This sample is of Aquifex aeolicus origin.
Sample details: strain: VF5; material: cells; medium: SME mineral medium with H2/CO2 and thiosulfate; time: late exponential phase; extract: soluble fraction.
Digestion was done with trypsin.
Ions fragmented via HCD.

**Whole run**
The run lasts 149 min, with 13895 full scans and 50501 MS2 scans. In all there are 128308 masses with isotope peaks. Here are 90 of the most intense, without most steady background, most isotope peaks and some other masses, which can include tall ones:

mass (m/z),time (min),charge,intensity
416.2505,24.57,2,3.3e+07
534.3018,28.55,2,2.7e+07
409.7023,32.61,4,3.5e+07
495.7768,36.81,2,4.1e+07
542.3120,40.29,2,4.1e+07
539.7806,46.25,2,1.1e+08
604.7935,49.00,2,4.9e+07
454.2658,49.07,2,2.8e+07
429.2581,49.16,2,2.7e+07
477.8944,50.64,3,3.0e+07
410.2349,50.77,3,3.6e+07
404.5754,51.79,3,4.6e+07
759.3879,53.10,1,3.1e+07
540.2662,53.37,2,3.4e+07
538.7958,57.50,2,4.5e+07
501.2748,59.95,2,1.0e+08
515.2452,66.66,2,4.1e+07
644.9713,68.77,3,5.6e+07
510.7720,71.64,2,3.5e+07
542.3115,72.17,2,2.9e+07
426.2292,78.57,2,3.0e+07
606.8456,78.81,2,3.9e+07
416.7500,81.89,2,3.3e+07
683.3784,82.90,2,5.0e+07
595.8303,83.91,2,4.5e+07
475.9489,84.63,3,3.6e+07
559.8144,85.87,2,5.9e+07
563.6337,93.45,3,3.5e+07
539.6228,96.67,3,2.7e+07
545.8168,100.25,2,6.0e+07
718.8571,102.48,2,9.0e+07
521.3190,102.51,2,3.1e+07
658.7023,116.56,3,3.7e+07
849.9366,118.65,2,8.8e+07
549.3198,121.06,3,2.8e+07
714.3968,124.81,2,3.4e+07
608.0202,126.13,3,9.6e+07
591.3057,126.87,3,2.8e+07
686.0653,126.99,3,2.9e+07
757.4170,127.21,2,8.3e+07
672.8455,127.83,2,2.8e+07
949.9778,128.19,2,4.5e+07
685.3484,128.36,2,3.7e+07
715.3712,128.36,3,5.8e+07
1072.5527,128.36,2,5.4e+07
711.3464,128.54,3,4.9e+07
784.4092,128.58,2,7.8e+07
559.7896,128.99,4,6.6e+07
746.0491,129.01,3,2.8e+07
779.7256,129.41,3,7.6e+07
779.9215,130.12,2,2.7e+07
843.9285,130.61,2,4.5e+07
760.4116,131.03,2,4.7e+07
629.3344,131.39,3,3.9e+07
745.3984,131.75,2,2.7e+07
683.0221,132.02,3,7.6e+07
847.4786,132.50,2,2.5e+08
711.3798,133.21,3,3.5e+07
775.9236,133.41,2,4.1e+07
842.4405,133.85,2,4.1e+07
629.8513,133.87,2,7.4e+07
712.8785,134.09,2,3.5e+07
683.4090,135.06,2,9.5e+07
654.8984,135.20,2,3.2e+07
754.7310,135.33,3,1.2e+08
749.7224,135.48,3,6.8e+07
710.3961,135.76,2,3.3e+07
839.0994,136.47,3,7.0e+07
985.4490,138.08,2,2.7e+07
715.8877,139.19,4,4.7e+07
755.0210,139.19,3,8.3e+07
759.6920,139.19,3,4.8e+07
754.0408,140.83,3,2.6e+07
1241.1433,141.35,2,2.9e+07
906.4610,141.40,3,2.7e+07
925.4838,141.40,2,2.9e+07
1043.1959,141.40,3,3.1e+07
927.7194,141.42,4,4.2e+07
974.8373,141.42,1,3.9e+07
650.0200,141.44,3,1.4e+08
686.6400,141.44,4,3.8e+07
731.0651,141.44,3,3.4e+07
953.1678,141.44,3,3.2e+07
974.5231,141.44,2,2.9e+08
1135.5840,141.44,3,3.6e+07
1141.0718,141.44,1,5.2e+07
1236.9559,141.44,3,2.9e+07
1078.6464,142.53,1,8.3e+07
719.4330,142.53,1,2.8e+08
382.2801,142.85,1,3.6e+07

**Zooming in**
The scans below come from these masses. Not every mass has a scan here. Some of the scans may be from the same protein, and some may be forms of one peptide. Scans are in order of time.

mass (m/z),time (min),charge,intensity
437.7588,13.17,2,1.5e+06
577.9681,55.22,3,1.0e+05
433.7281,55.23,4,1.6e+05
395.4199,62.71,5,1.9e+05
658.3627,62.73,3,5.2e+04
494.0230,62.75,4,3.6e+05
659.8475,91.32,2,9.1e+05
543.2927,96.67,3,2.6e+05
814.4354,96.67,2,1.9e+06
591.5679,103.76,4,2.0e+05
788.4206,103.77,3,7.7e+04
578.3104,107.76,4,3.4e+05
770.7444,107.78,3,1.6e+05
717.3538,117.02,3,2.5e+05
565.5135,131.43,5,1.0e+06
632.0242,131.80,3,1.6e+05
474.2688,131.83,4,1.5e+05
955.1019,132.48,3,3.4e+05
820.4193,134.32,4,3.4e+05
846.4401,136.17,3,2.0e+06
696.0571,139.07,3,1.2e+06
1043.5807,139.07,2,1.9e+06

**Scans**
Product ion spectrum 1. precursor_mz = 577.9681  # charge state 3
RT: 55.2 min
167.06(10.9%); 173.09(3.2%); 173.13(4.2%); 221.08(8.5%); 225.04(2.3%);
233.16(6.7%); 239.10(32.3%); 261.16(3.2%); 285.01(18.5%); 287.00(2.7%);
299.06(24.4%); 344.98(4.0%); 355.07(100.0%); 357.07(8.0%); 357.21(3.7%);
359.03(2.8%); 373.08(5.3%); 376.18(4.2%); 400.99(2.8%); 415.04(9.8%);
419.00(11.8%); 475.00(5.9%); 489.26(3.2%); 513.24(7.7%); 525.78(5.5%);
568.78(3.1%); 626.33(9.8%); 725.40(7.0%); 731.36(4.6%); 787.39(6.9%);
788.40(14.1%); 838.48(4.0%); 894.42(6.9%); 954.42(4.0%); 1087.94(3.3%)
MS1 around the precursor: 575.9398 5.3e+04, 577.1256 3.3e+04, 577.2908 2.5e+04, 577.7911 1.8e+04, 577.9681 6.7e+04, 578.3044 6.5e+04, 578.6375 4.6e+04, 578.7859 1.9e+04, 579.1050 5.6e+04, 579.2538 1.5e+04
Peptide matches:
#1 LKESSDAYIVIHNDK | 90%
From: Cell division protein FtsZ (ftsZ, O66809)
Ion assignments: 376.18: y3 +NDK; 513.24: y4 +H; 626.33: y5 +I; 725.40: y6 +V; 838.48: y7 +I; 731.36: b7; 894.42: b8 +Y

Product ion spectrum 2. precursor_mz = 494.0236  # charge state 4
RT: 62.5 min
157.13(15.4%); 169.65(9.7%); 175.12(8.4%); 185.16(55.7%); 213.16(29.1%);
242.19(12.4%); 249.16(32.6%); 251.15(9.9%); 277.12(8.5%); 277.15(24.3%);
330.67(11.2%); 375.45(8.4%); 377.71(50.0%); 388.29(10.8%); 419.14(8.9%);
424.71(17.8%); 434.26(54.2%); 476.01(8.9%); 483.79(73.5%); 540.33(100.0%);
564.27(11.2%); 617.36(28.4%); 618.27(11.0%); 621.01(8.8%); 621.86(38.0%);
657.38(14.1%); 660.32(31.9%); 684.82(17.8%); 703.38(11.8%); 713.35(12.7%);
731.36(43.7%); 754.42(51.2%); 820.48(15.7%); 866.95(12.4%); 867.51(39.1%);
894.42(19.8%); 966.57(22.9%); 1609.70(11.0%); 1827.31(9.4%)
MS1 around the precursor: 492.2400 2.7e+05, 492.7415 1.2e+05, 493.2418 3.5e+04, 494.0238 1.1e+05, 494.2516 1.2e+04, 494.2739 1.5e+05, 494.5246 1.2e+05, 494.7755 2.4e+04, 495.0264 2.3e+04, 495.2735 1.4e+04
Compared with scan 1, the neutral mass is about 241.18 Da heavier. Recurring here: scan 1's b7 and b8. Moved by the same mass: scan 1's y3 to 617.36 (y5 here), y4 to 754.42 (y6 here), y5 to 867.51 (y7 here), y6 to 966.57 (y8 here).
Peptide matches:
#1 LKESSDAYIVIHNDKIK | 99%
From: Cell division protein FtsZ (ftsZ, O66809)
Ion assignments: 388.29: y3 +KIK; 617.36: y5 +ND; 754.42: y6 +H; 377.71: y6^2; 867.51: y7 +I; 434.26: y7^2; 966.57: y8 +V; 483.79: y8^2; 540.33: y9^2 +I; 621.86: y10^2 +Y; 657.38: y11^2 +A; 242.19: b2 +LK; 660.32: b6; 330.67: b6^2; 731.36: b7 +A; 894.42: b8 +Y; 713.35: b7-H2O; 185.16: internal IV-CO; 213.16: internal IV; 249.16: internal YI-CO; 251.15: internal IH; 277.15: internal YI; 419.14: internal ESSD

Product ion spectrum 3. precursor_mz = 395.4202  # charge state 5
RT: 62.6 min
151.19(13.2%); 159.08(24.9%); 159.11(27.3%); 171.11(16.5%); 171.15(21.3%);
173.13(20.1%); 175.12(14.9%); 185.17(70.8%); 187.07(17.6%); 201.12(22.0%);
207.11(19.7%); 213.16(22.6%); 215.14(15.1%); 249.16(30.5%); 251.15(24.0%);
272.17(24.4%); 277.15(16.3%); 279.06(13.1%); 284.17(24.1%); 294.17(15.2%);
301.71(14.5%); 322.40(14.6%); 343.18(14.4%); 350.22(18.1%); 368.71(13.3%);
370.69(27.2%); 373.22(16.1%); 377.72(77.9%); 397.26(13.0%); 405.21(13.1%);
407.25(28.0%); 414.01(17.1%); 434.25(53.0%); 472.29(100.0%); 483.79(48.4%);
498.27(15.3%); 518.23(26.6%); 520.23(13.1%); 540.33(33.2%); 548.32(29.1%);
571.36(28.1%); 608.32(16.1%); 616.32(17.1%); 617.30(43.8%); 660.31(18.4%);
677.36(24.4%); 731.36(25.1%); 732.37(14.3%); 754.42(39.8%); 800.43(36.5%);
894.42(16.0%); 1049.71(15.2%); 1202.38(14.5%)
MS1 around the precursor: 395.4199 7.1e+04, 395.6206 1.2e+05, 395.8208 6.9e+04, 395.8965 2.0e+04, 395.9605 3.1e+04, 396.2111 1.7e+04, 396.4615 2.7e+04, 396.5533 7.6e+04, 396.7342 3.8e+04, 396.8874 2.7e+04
The same neutral mass as scan 2, in a different charge state and at about the same time. The peaks in common include scan 2's b6, b7, b8, y6, y6^2, y7^2, y8^2 and y9^2.
Peptide matches:
#1 LKESSDAYIVIHNDKIK | 90%
From: Cell division protein FtsZ (ftsZ, O66809)
Ion assignments: 754.42: y6; 377.72: y6^2; 434.25: y7^2 +I; 483.79: y8^2 +V; 540.33: y9^2 +I; 660.31: b6; 731.36: b7 +A; 894.42: b8 +Y; 368.71: y6-H2O^2; 350.22: internal VIH

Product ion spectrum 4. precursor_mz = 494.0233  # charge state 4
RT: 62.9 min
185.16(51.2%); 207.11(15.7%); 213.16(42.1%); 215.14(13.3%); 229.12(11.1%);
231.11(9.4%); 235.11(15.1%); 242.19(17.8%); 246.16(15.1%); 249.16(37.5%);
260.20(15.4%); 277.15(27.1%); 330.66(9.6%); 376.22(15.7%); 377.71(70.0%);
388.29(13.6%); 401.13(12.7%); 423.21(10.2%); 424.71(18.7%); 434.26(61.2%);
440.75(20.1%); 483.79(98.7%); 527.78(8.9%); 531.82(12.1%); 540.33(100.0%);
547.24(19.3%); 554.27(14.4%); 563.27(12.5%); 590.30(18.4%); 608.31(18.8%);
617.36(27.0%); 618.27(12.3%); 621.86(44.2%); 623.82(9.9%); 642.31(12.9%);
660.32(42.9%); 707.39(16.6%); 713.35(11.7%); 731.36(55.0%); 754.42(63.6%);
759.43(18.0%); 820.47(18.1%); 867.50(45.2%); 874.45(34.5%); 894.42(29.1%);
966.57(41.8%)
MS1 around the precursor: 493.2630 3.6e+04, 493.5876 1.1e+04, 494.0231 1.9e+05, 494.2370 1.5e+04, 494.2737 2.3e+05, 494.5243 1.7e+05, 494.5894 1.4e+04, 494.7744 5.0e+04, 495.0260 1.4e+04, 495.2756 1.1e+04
Same neutral mass as scan 3, at another charge and at about the same time. Shared peaks include scan 3's b6, b7, b8, y6, y6^2, y7^2, y8^2 and y9^2.
Peptide matches:
#1 LKESSDAYIVIHNDKIK | 99%
From: Cell division protein FtsZ (ftsZ, O66809)
Ion assignments: 260.20: y2 +IK; 388.29: y3 +K; 617.36: y5 +ND; 754.42: y6 +H; 377.71: y6^2; 867.50: y7 +I; 434.26: y7^2; 966.57: y8 +V; 483.79: y8^2; 540.33: y9^2 +I; 621.86: y10^2 +Y; 242.19: b2 +LK; 660.32: b6; 330.66: b6^2; 731.36: b7 +A; 894.42: b8 +Y; 531.82: y9-NH3^2; 642.31: b6-H2O; 713.35: b7-H2O; 185.16: internal IV-CO; 207.11: internal AY-CO; 213.16: internal IV; 235.11: internal AY; 249.16: internal YI-CO; 277.15: internal YI; 376.22: internal YIV

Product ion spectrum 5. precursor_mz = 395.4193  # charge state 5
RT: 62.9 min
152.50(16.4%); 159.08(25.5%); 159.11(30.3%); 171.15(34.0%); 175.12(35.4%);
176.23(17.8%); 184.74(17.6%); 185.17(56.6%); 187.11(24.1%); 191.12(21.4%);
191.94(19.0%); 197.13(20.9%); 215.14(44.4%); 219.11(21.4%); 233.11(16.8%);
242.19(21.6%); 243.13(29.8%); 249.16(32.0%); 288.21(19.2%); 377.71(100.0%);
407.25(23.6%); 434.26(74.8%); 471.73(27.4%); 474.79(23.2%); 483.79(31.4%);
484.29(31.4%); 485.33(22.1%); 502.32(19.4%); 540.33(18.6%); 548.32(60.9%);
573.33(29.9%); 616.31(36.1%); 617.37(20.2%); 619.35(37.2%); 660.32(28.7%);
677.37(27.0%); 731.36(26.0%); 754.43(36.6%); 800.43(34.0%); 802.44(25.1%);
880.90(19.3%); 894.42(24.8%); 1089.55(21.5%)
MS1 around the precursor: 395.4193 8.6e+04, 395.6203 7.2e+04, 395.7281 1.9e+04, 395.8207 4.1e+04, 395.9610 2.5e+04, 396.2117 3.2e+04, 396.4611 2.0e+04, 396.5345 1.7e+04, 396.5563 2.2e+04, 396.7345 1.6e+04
Same neutral mass as scan 4, at another charge and at about the same time. Recurring here: scan 4's b6, b7, b8, y6, y6^2, y7^2, y8^2 and y9^2.
Peptide matches:
#1 LKESSDAYIVIHNDKIK | 90%
From: Cell division protein FtsZ (ftsZ, O66809)
Ion assignments: 754.43: y6; 377.71: y6^2; 434.26: y7^2 +I; 483.79: y8^2 +V; 540.33: y9^2 +I; 242.19: b2 +LK; 660.32: b6; 731.36: b7 +A; 894.42: b8 +Y; 474.79: y8-H2O^2; 1089.55: b10-NH3; 484.29: y8^2+i

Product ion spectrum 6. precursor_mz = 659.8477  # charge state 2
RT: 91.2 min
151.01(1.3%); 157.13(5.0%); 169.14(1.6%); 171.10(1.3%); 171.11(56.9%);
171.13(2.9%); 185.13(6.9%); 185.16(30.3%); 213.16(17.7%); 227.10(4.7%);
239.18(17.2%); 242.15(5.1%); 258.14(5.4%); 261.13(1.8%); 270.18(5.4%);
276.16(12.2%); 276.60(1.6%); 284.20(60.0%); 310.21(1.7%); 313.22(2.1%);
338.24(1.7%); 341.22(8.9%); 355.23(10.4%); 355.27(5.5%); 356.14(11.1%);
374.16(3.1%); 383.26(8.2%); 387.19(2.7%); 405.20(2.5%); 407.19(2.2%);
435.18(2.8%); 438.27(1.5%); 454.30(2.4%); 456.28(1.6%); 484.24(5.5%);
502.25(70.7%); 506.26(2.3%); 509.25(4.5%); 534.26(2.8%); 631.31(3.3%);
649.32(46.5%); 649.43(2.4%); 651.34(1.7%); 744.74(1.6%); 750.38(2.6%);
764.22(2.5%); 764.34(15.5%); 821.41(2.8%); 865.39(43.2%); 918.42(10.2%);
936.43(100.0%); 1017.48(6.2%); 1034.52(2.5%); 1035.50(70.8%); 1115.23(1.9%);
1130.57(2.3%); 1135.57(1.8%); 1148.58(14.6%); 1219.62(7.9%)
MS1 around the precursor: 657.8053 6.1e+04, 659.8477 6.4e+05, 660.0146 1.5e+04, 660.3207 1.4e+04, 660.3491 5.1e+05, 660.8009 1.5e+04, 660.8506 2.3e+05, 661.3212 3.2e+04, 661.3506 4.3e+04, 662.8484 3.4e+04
Peptide matches:
#1 VAIVATDFPEEK | 99%
From: Cell division protein FtsZ (ftsZ, O66809)
Ion assignments: 276.16: y2 +EK; 405.20: y3 +E; 502.25: y4 +P; 649.32: y5 +F; 764.34: y6 +D; 865.39: y7 +T; 936.43: y8 +A; 1035.50: y9 +V; 1148.58: y10 +I; 1219.62: y11 +A; 171.11: b2 +VA; 284.20: b3 +I; 383.26: b4 +V; 454.30: b5 +A; 258.14: y2-H2O; 387.19: y3-H2O; 484.24: y4-H2O; 631.31: y5-H2O; 918.42: y8-H2O; 1017.48: y9-H2O; 509.25: y9-H2O^2; 1130.57: y10-H2O; 355.27: a4; 651.34: p-NH3^2; 157.13: internal AI-CO; 185.13: internal AI; 185.16: internal IV-CO; 213.16: internal IV; 227.10: internal PE; 355.23: internal AIVA; 356.14: internal PEE; 435.18: internal ATDF

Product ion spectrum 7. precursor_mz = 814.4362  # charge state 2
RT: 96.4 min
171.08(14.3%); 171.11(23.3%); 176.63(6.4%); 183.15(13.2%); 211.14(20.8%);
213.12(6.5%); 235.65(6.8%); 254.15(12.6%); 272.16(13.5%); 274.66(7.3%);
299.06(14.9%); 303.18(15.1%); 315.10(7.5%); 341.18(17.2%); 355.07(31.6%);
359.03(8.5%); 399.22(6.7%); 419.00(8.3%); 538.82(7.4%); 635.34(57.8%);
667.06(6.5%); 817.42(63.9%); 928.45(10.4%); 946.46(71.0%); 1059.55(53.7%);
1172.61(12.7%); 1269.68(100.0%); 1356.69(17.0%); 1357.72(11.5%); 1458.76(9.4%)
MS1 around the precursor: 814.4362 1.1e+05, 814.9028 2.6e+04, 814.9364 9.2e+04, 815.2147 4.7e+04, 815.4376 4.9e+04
Peptide matches:
#1 AVTSPLLEGNTIEGAR | 99%
From: Cell division protein FtsZ (ftsZ, O66809)
Ion assignments: 303.18: y3 +GAR; 817.42: y8; 946.46: y9 +E; 1059.55: y10 +L; 1172.61: y11 +L; 1269.68: y12 +P; 635.34: y12^2; 1356.69: y13 +S; 171.11: b2 +AV; 272.16: b3 +T; 928.45: y9-H2O; 254.15: b3-H2O; 341.18: b4-H2O; 183.15: internal PL-CO; 211.14: internal PL; 399.22: internal TSPL

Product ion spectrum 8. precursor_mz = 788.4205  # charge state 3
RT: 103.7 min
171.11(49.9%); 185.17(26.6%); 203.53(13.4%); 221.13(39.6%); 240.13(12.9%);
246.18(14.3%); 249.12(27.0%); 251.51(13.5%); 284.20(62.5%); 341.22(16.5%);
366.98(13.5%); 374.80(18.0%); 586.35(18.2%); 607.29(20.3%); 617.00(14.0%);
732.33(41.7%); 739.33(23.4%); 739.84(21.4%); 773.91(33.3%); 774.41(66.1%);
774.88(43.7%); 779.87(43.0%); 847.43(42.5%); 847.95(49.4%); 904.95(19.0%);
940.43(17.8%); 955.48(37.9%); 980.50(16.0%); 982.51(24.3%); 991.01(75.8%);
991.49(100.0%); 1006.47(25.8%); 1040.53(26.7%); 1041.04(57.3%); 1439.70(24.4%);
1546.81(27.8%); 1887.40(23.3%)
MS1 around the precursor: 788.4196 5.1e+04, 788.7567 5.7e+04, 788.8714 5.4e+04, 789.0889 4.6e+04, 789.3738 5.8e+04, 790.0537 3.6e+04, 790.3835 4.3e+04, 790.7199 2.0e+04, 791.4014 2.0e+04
Compared with scan 6, the neutral mass is about 1044.56 Da heavier. Recurring here: scan 6's b2 and b3. Shifted by that mass: scan 6's y4 to 1546.81 (y13 here).
Peptide matches:
#1 VAIVATDFPEEKFQVGEKEVK | 90%
From: Cell division protein FtsZ (ftsZ, O66809)
Ion assignments: 246.18: y2 +VK; 1546.81: y13; 773.91: y13^2; 904.95: y15^2 +DF; 955.48: y16^2 +T; 991.01: y17^2 +A; 1040.53: y18^2 +V; 171.11: b2 +VA; 284.20: b3 +I; 1041.04: y18^2+i

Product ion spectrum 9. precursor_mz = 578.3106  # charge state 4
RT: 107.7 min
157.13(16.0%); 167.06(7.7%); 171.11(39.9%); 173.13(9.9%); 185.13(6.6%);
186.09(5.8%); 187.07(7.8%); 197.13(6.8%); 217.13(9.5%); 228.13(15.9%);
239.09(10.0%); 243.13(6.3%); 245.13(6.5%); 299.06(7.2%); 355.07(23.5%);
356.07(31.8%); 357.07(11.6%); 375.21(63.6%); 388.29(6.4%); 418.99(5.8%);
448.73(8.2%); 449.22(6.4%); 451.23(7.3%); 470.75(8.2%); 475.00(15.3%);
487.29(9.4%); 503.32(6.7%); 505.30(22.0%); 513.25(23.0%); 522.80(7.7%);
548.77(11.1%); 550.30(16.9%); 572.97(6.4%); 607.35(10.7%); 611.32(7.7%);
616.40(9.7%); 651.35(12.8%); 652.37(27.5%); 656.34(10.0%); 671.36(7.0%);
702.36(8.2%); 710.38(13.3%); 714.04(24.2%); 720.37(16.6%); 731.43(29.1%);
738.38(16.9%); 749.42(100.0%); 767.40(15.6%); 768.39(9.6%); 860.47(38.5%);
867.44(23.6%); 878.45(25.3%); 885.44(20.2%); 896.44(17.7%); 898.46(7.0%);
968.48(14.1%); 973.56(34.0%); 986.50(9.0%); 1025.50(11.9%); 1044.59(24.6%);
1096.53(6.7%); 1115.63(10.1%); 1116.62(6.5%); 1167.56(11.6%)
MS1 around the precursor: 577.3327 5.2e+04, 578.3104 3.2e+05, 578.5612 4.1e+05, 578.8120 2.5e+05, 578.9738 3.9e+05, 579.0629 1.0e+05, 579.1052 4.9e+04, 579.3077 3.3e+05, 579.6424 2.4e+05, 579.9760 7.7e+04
Peptide matches:
#1 GLGAGAKPEVGEEAALEDIDKIK | 98%
From: Cell division protein FtsZ (ftsZ, O66809)
Ion assignments: 388.29: y3 +KIK; 503.32: y4 +D; 616.40: y5 +I; 731.43: y6 +D; 860.47: y7 +E; 973.56: y8 +L; 487.29: y8^2; 1044.59: y9 +A; 522.80: y9^2; 1115.63: y10 +A; 878.45: y16^2; 671.36: y19^3 +GAK; 714.04: y21^3 +GA; 171.11: b2 +GL; 228.13: b3 +G; 186.09: internal GAG
Probably mixed in: AIEHVTSFTPFGSITK (3+, m/z 578.97): 185.13: b2; 451.23: b4; 505.30: y5; 550.30: b5; 651.35: b6; 652.37: y6; 738.38: b7; 749.42: y7; 885.44: b8; 986.50: b9

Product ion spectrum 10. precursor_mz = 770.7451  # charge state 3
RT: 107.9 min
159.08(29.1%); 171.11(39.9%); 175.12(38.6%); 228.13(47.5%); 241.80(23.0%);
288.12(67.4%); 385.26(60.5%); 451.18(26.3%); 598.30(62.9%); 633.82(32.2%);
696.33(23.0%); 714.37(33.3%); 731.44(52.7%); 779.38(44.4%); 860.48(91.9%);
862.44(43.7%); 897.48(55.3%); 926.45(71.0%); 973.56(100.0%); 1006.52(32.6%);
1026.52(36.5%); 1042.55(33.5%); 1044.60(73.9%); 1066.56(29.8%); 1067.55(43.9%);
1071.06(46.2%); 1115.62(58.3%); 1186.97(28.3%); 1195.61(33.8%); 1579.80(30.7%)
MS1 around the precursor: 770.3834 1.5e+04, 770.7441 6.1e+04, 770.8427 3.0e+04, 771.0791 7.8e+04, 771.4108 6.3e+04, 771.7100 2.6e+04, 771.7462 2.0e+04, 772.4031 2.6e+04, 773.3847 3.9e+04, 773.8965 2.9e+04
The same neutral mass as scan 9, in a different charge state and at about the same time. Recurring here: that scan's b2, b3, y6, y7, y8, y9 and y10.
Peptide matches:
#1 GLGAGAKPEVGEEAALEDIDKIK | 90%
From: Cell division protein FtsZ (ftsZ, O66809)
Ion assignments: 731.44: y6; 860.48: y7 +E; 973.56: y8 +L; 1044.60: y9 +A; 1115.62: y10 +A; 1006.52: y19^2; 171.11: b2 +GL; 228.13: b3 +G; 1066.56: b12; 1195.61: b13 +E; 598.30: b13^2; 633.82: b14^2 +A; 1579.80: b17 +ALE

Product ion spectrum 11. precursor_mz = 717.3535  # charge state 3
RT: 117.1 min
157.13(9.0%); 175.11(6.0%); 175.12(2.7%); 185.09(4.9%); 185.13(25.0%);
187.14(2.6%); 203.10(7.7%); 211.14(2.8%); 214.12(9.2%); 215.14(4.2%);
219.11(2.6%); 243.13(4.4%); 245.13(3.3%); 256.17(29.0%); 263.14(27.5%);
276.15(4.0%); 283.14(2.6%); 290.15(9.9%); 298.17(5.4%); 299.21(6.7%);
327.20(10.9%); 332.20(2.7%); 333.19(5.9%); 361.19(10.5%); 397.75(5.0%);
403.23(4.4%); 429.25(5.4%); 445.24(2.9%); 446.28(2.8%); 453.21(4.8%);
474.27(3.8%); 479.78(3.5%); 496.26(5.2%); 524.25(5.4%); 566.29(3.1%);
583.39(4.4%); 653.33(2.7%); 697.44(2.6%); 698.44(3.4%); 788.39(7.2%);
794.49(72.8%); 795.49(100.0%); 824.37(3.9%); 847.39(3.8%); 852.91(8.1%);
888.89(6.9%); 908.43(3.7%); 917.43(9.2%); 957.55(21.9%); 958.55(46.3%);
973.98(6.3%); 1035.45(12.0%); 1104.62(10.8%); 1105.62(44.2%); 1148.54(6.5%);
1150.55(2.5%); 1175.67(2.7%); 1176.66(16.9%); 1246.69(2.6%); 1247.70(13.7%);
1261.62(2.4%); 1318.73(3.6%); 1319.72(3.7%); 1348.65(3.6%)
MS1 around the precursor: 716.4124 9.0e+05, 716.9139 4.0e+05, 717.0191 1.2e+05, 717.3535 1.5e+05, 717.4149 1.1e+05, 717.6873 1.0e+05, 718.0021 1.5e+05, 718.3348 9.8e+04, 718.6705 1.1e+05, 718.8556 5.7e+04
Peptide matches:
#1 TTLEEGGLSIIGMGEGRGDEK picked at isotope +1 | 90%
From: Cell division protein FtsZ (ftsZ, O66809)
Ion assignments: 276.15: y2 +EK; 847.39: y8; 1035.45: y10 +GM; 1148.54: y11 +I; 1261.62: y12 +I; 1348.65: y13 +S; 788.39: y16^2 +GGL; 852.91: y17^2 +E; 917.43: y18^2 +E; 973.98: y19^2 +L; 203.10: b2 +TT; 908.43: y18-H2O^2; 185.09: b2-H2O; 298.17: b3-H2O; 175.11: a2

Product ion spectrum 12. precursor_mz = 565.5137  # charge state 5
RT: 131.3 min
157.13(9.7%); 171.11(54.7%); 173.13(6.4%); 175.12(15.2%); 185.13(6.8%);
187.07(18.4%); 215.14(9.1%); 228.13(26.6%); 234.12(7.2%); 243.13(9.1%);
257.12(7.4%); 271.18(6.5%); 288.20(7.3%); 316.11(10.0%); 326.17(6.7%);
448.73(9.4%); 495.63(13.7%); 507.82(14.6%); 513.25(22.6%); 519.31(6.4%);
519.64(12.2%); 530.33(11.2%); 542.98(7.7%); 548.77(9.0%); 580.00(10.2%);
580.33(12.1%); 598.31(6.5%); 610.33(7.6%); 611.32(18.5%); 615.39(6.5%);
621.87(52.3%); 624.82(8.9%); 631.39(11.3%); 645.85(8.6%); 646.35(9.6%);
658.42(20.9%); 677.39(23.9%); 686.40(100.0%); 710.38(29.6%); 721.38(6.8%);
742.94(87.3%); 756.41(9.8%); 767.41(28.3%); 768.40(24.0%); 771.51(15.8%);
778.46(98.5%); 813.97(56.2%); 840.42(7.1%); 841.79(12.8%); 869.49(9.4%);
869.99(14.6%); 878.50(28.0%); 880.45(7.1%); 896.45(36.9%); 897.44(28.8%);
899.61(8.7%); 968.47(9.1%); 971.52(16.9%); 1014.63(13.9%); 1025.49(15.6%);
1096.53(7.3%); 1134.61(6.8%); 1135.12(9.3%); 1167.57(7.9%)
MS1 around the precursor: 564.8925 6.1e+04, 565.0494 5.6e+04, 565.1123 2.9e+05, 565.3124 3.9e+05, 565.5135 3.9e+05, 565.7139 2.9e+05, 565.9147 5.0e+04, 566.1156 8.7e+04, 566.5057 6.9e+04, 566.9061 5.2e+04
Peptide matches:
#1 GLGAGAKPEVGEEAALEDIDKIKEILR picked at isotope +2 | 99%
From: Cell division protein FtsZ (ftsZ, O66809)
Ion assignments: 175.12: y1 +R; 288.20: y2 +L; 530.33: y4 +EI; 658.42: y5 +K; 771.51: y6 +I; 899.61: y7 +K; 1014.63: y8 +D; 507.82: y8^2; 621.87: y10^2 +DI; 686.40: y11^2 +E; 742.94: y12^2 +L; 495.63: y12^3; 778.46: y13^2 +A; 519.31: y13^3; 813.97: y14^2 +A; 542.98: y14^3; 878.50: y15^2 +E; 971.52: y17^2 +GE; 756.41: y20^3 +PEV; 841.79: y23^3 +GAK; 171.11: b2 +GL; 228.13: b3 +G; 598.31: b13^2; 271.18: y2-NH3; 677.39: y11-H2O^2; 869.49: y15-H2O^2; 869.99: y15-NH3^2; 624.82: b14-H2O^2; 157.13: internal AL-CO; 185.13: internal AL; 187.07: internal GE; 215.14: internal LE-CO; 243.13: internal LE; 257.12: internal GAGA; 316.11: internal GEE; 326.17: internal PEV; 519.64: y13^3+i

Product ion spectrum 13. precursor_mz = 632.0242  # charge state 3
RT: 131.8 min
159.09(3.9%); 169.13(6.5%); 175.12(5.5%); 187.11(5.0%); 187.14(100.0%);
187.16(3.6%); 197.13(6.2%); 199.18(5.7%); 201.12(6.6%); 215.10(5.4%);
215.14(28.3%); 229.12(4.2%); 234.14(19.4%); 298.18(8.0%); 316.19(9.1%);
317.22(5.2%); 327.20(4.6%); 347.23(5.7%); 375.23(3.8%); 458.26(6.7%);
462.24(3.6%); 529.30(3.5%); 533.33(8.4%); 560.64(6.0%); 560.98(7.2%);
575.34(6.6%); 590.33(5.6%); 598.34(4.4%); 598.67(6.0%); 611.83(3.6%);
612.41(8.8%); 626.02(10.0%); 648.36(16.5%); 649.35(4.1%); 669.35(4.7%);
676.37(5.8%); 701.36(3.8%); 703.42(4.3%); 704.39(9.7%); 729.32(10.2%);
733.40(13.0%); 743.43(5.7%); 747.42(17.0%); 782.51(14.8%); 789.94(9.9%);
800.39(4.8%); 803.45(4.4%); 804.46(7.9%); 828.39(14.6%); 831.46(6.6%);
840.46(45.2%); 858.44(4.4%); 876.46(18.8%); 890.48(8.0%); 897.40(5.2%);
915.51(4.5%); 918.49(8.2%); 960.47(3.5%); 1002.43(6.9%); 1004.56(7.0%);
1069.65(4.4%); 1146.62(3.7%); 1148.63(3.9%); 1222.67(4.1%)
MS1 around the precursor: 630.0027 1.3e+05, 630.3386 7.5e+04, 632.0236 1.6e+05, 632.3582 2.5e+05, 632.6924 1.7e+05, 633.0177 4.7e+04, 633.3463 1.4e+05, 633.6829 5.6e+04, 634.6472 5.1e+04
Peptide matches:
#1 TLTIKDAFKEVDSVLSK | 99%
From: Cell division protein FtsZ (ftsZ, O66809)
Ion assignments: 234.14: y2 +SK; 347.23: y3 +L; 533.33: y5 +SV; 648.36: y6 +D; 747.42: y7 +V; 876.46: y8 +E; 1004.56: y9 +K; 1222.67: y11 +AF; 611.83: y11^2; 669.35: y12^2 +D; 733.40: y13^2 +K; 789.94: y14^2 +I; 840.46: y15^2 +T; 560.64: y15^3; 598.34: y16^3 +L; 215.14: b2 +TL; 316.19: b3 +T; 743.43: b7; 831.46: y15-H2O^2; 197.13: b2-H2O; 298.18: b3-H2O; 187.14: a2; 626.02: p-H2O^3; 187.11: internal SV; 201.12: internal LS; 215.10: internal VD; 229.12: internal EV; 458.26: internal TIKD; 462.24: internal KDAF; 560.98: y15^3+i; 598.67: y16^3+i
Probably mixed in: VVQVQPVEVDVESLVTR (3+, m/z 632.69): 175.12: y1; 327.20: b3; 375.23: y3; 704.39: y6; 918.49: y8

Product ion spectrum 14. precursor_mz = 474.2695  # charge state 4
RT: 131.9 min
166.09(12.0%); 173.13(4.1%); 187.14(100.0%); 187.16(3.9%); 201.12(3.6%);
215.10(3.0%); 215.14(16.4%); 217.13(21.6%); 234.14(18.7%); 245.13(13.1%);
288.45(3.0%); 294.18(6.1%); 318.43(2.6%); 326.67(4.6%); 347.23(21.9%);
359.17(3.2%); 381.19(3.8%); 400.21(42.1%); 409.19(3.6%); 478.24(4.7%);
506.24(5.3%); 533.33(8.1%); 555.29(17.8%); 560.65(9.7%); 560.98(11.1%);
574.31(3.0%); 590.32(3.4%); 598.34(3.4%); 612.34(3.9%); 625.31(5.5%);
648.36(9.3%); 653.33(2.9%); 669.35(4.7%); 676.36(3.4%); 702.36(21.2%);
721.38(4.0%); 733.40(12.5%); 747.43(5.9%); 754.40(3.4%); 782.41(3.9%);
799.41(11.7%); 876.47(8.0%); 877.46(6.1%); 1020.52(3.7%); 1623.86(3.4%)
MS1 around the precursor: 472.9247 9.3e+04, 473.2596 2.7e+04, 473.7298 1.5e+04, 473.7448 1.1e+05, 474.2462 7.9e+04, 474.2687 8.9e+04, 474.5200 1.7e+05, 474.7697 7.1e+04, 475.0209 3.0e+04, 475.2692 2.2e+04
Same neutral mass as scan 13, in a different charge state and at about the same time. Shared peaks include scan 13's y5, y6, y7, y8, y12^2, y13^2, y15^3 and y16^3.
Peptide matches:
#1 TLTIKDAFKEVDSVLSK | 99%
From: Cell division protein FtsZ (ftsZ, O66809)
Ion assignments: 234.14: y2 +SK; 347.23: y3 +L; 533.33: y5 +SV; 648.36: y6 +D; 747.43: y7 +V; 876.47: y8 +E; 669.35: y12^2; 733.40: y13^2 +K; 560.65: y15^3 +TI; 598.34: y16^3 +L; 215.14: b2 +TL; 187.14: a2; 173.13: internal LS-CO; 201.12: internal LS; 215.10: internal VD; 560.98: y15^3+i

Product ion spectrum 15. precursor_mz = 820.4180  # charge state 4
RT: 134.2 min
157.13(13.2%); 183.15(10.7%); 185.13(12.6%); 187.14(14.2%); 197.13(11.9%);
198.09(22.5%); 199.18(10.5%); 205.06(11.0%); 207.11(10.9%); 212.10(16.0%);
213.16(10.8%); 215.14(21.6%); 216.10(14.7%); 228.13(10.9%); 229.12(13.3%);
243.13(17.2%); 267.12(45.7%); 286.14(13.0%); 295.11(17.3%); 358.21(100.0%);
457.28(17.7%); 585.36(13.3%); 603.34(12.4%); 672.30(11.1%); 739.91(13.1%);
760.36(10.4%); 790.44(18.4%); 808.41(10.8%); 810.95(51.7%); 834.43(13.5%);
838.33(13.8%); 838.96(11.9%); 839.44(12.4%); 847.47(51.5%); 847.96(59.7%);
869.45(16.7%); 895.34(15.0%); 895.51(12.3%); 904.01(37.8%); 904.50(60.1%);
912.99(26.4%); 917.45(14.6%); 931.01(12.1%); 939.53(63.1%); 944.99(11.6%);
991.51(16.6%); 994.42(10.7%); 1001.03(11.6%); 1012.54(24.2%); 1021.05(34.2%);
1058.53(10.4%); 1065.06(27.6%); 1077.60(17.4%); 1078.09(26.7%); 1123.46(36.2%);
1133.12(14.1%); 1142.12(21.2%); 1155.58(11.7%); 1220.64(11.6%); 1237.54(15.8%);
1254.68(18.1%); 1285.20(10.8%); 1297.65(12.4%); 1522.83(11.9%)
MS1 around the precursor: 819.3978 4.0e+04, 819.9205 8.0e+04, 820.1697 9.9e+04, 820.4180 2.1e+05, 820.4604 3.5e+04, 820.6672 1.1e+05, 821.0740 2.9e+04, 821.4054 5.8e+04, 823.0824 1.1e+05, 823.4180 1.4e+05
Peptide matches:
#1 MYEDGIEGVELYAINTDVQHLSTLKVPNK picked at isotope +2 | 99%
From: Cell division protein FtsZ (ftsZ, O66809)
Ion assignments: 358.21: y3 +PNK; 457.28: y4 +V; 585.36: y5 +K; 739.91: y13^2; 790.44: y14^2 +T; 847.47: y15^2 +N; 904.01: y16^2 +I; 939.53: y17^2 +A; 1021.05: y18^2 +Y; 1077.60: y19^2 +L; 1142.12: y20^2 +E; 295.11: b2 +MY; 838.33: b7; 895.34: b8 +G; 994.42: b9 +V; 1123.46: b10 +E; 838.96: y15-NH3^2; 895.51: y16-NH3^2; 931.01: y17-NH3^2; 1012.54: y18-NH3^2; 1133.12: y20-H2O^2; 267.12: a2; 157.13: internal AI-CO; 185.13: internal AI; 187.14: internal TL-CO; 197.13: internal VP; 198.09: internal NT-H2O; 212.10: internal PN; 215.14: internal TL; 216.10: internal NT; 228.13: internal IN; 229.12: internal VE; 243.13: internal IE; 286.14: internal DGI; 1078.09: y19^2+i

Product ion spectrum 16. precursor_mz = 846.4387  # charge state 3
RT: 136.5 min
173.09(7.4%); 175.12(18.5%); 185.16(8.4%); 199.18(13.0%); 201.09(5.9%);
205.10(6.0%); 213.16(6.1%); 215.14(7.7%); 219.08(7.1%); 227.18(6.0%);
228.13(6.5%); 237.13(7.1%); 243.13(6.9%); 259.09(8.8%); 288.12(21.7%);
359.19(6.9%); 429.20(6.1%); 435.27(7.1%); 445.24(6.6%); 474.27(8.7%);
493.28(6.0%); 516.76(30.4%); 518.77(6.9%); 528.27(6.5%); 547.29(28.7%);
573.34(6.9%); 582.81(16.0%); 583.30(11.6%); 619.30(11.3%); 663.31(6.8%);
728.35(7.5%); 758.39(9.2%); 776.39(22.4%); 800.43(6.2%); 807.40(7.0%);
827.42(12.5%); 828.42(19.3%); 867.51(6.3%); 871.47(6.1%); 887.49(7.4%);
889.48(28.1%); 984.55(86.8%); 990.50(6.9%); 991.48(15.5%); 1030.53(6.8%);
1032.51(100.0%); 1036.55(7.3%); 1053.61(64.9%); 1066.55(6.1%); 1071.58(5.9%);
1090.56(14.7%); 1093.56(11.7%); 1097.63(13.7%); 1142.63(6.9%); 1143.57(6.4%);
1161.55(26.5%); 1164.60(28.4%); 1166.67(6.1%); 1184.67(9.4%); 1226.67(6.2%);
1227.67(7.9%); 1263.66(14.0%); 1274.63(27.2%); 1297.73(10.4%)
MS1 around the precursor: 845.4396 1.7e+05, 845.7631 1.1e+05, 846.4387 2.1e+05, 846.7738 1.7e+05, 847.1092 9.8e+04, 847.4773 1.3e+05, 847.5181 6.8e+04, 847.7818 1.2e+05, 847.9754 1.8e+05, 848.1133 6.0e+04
Peptide matches:
#1 VHPEAEIIFGAVLEPQEQDFIR | 99%
From: Cell division protein FtsZ (ftsZ, O66809)
Ion assignments: 175.12: y1 +R; 435.27: y3 +FI; 807.40: y6 +EQD; 1032.51: y8 +PQ; 516.76: y8^2; 1161.55: y9 +E; 1274.63: y10 +L; 237.13: b2 +VH; 663.31: b6; 776.39: b7 +I; 889.48: b8 +I; 445.24: b8^2; 1036.55: b9 +F; 518.77: b9^2; 1093.56: b10 +G; 547.29: b10^2; 1164.60: b11 +A; 582.81: b11^2; 1263.66: b12 +V; 758.39: b7-H2O; 871.47: b8-H2O; 173.09: internal EA-CO; 185.16: internal VL-CO; 199.18: internal II-CO; 201.09: internal EA; 205.10: internal FG; 213.16: internal VL; 215.14: internal EI-CO; 227.18: internal II; 228.13: internal GAV; 243.13: internal EI

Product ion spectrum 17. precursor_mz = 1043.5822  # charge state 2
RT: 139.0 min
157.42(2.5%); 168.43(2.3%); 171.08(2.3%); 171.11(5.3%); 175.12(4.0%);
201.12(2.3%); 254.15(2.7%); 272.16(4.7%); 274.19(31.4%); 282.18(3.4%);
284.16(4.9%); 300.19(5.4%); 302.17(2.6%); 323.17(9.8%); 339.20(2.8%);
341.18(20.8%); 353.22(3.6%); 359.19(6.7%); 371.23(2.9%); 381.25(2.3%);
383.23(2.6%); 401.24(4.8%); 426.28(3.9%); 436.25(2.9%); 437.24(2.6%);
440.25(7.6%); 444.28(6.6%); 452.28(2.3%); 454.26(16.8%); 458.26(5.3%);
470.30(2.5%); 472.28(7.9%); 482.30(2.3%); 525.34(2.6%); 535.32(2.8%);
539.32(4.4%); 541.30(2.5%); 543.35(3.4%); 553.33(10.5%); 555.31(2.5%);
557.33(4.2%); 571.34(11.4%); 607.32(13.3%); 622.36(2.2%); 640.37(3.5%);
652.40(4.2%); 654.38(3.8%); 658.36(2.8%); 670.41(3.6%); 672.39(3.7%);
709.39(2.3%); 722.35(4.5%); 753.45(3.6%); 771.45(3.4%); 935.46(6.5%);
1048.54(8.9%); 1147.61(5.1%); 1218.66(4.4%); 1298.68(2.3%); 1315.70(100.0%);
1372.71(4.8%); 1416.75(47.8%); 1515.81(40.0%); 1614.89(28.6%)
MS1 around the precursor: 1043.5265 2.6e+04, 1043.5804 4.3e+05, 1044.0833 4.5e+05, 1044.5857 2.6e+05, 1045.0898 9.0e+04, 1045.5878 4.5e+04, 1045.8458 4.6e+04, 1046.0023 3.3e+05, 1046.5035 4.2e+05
Peptide matches:
#1 GITSIVVTPAVINVDFADVR | 99%
From: Cell division protein FtsZ (ftsZ, O66809)
Ion assignments: 175.12: y1 +R; 274.19: y2 +V; 607.32: y5 +FAD; 722.35: y6 +D; 935.46: y8 +NV; 1048.54: y9 +I; 1147.61: y10 +V; 1315.70: y12 +PA; 1416.75: y13 +T; 1515.81: y14 +V; 1614.89: y15 +V; 171.11: b2 +GI; 272.16: b3 +T; 359.19: b4 +S; 472.28: b5 +I; 571.34: b6 +V; 670.41: b7 +V; 771.45: b8 +T; 1298.68: y12-NH3; 254.15: b3-H2O; 341.18: b4-H2O; 454.26: b5-H2O; 553.33: b6-H2O; 652.40: b7-H2O; 753.45: b8-H2O; 444.28: a5; 543.35: a6; 201.12: internal SI; 282.18: internal SIV-H2O; 284.16: internal ITS-H2O; 300.19: internal SIV; 302.17: internal ITS; 381.25: internal PAVI; 401.24: internal TSIV

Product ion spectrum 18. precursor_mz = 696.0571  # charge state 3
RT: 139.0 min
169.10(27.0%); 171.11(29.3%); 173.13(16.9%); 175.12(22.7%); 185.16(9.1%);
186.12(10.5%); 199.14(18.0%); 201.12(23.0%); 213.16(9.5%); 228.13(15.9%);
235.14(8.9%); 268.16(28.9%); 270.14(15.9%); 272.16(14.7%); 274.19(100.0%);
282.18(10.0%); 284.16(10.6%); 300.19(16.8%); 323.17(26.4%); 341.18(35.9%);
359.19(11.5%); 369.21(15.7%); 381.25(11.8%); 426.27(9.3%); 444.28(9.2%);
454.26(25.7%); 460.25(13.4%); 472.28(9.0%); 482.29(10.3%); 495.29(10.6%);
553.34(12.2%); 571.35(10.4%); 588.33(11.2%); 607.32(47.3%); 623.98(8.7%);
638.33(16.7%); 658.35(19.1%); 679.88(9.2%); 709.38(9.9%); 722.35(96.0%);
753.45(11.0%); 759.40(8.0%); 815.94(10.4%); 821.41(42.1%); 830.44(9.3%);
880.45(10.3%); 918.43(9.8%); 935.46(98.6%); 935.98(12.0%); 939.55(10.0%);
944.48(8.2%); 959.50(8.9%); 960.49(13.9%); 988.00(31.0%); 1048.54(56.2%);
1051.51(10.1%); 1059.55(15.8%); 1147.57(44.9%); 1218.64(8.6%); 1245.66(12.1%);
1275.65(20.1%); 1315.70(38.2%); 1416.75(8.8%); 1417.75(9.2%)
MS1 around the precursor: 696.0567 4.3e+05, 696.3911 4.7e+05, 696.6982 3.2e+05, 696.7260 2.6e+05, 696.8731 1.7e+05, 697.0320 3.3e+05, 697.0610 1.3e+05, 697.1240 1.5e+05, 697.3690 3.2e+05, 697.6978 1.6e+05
The same neutral mass as scan 17, at another charge and at about the same time. Recurring here: scan 17's y1, y2, y5, y6, y8, y9, y12 and y13.
Peptide matches:
#1 GITSIVVTPAVINVDFADVR | 99%
From: Cell division protein FtsZ (ftsZ, O66809)
Ion assignments: 175.12: y1 +R; 274.19: y2 +V; 460.25: y4 +AD; 607.32: y5 +F; 722.35: y6 +D; 821.41: y7 +V; 935.46: y8 +N; 1048.54: y9 +I; 1218.64: y11 +AV; 1315.70: y12 +P; 658.35: y12^2; 1416.75: y13 +T; 171.11: b2 +GI; 272.16: b3 +T; 359.19: b4 +S; 472.28: b5 +I; 571.35: b6 +V; 939.55: b10; 918.43: y8-NH3; 341.18: b4-H2O; 454.26: b5-H2O; 553.34: b6-H2O; 753.45: b8-H2O; 444.28: a5; 169.10: internal PA; 173.13: internal SI-CO; 185.16: internal IV-CO; 199.14: internal VV; 201.12: internal SI; 213.16: internal IV; 228.13: internal IN; 268.16: internal PAV; 270.14: internal TPA; 282.18: internal SIV-H2O; 300.19: internal SIV; 369.21: internal VTPA; 381.25: internal PAVI; 426.27: internal VINV; 495.29: internal PAVIN; 1417.75: y13+i

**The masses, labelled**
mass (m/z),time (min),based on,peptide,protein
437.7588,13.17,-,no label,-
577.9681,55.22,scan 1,LKESSDAYIVIHNDK,ftsZ
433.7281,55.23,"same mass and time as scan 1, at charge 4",LKESSDAYIVIHNDK,ftsZ
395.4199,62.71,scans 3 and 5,LKESSDAYIVIHNDKIK,ftsZ
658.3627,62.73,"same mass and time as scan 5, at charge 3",LKESSDAYIVIHNDKIK,ftsZ
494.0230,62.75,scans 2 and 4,LKESSDAYIVIHNDKIK,ftsZ
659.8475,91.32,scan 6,VAIVATDFPEEK,ftsZ
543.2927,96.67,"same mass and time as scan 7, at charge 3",AVTSPLLEGNTIEGAR,ftsZ
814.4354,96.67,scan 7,AVTSPLLEGNTIEGAR,ftsZ
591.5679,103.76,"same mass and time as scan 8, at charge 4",VAIVATDFPEEKFQVGEKEVK,ftsZ
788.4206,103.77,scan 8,VAIVATDFPEEKFQVGEKEVK,ftsZ
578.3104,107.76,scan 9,GLGAGAKPEVGEEAALEDIDKIK,ftsZ
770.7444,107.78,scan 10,GLGAGAKPEVGEEAALEDIDKIK,ftsZ
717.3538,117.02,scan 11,TTLEEGGLSIIGMGEGRGDEK picked at isotope +1,ftsZ
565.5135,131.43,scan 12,GLGAGAKPEVGEEAALEDIDKIKEILR picked at isotope +2,ftsZ
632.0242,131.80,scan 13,TLTIKDAFKEVDSVLSK,ftsZ
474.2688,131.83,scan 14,TLTIKDAFKEVDSVLSK,ftsZ
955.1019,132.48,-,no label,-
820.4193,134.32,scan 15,MYEDGIEGVELYAINTDVQHLSTLKVPNK picked at isotope +2,ftsZ
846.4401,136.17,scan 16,VHPEAEIIFGAVLEPQEQDFIR,ftsZ
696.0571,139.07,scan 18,GITSIVVTPAVINVDFADVR,ftsZ
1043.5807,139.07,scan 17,GITSIVVTPAVINVDFADVR,ftsZ

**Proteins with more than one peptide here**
- Scans 1, 2, 3, 4, 5, 6, 7, 8, 9, 10, 11, 12, 13, 14, 15, 16, 17 and 18: 12 peptides of Cell division protein FtsZ (ftsZ, O66809). These scans cover residues 26-54, 64-90, 150-166, 172-188, 192-232, 240-255 and 283-325 of its 367 residues.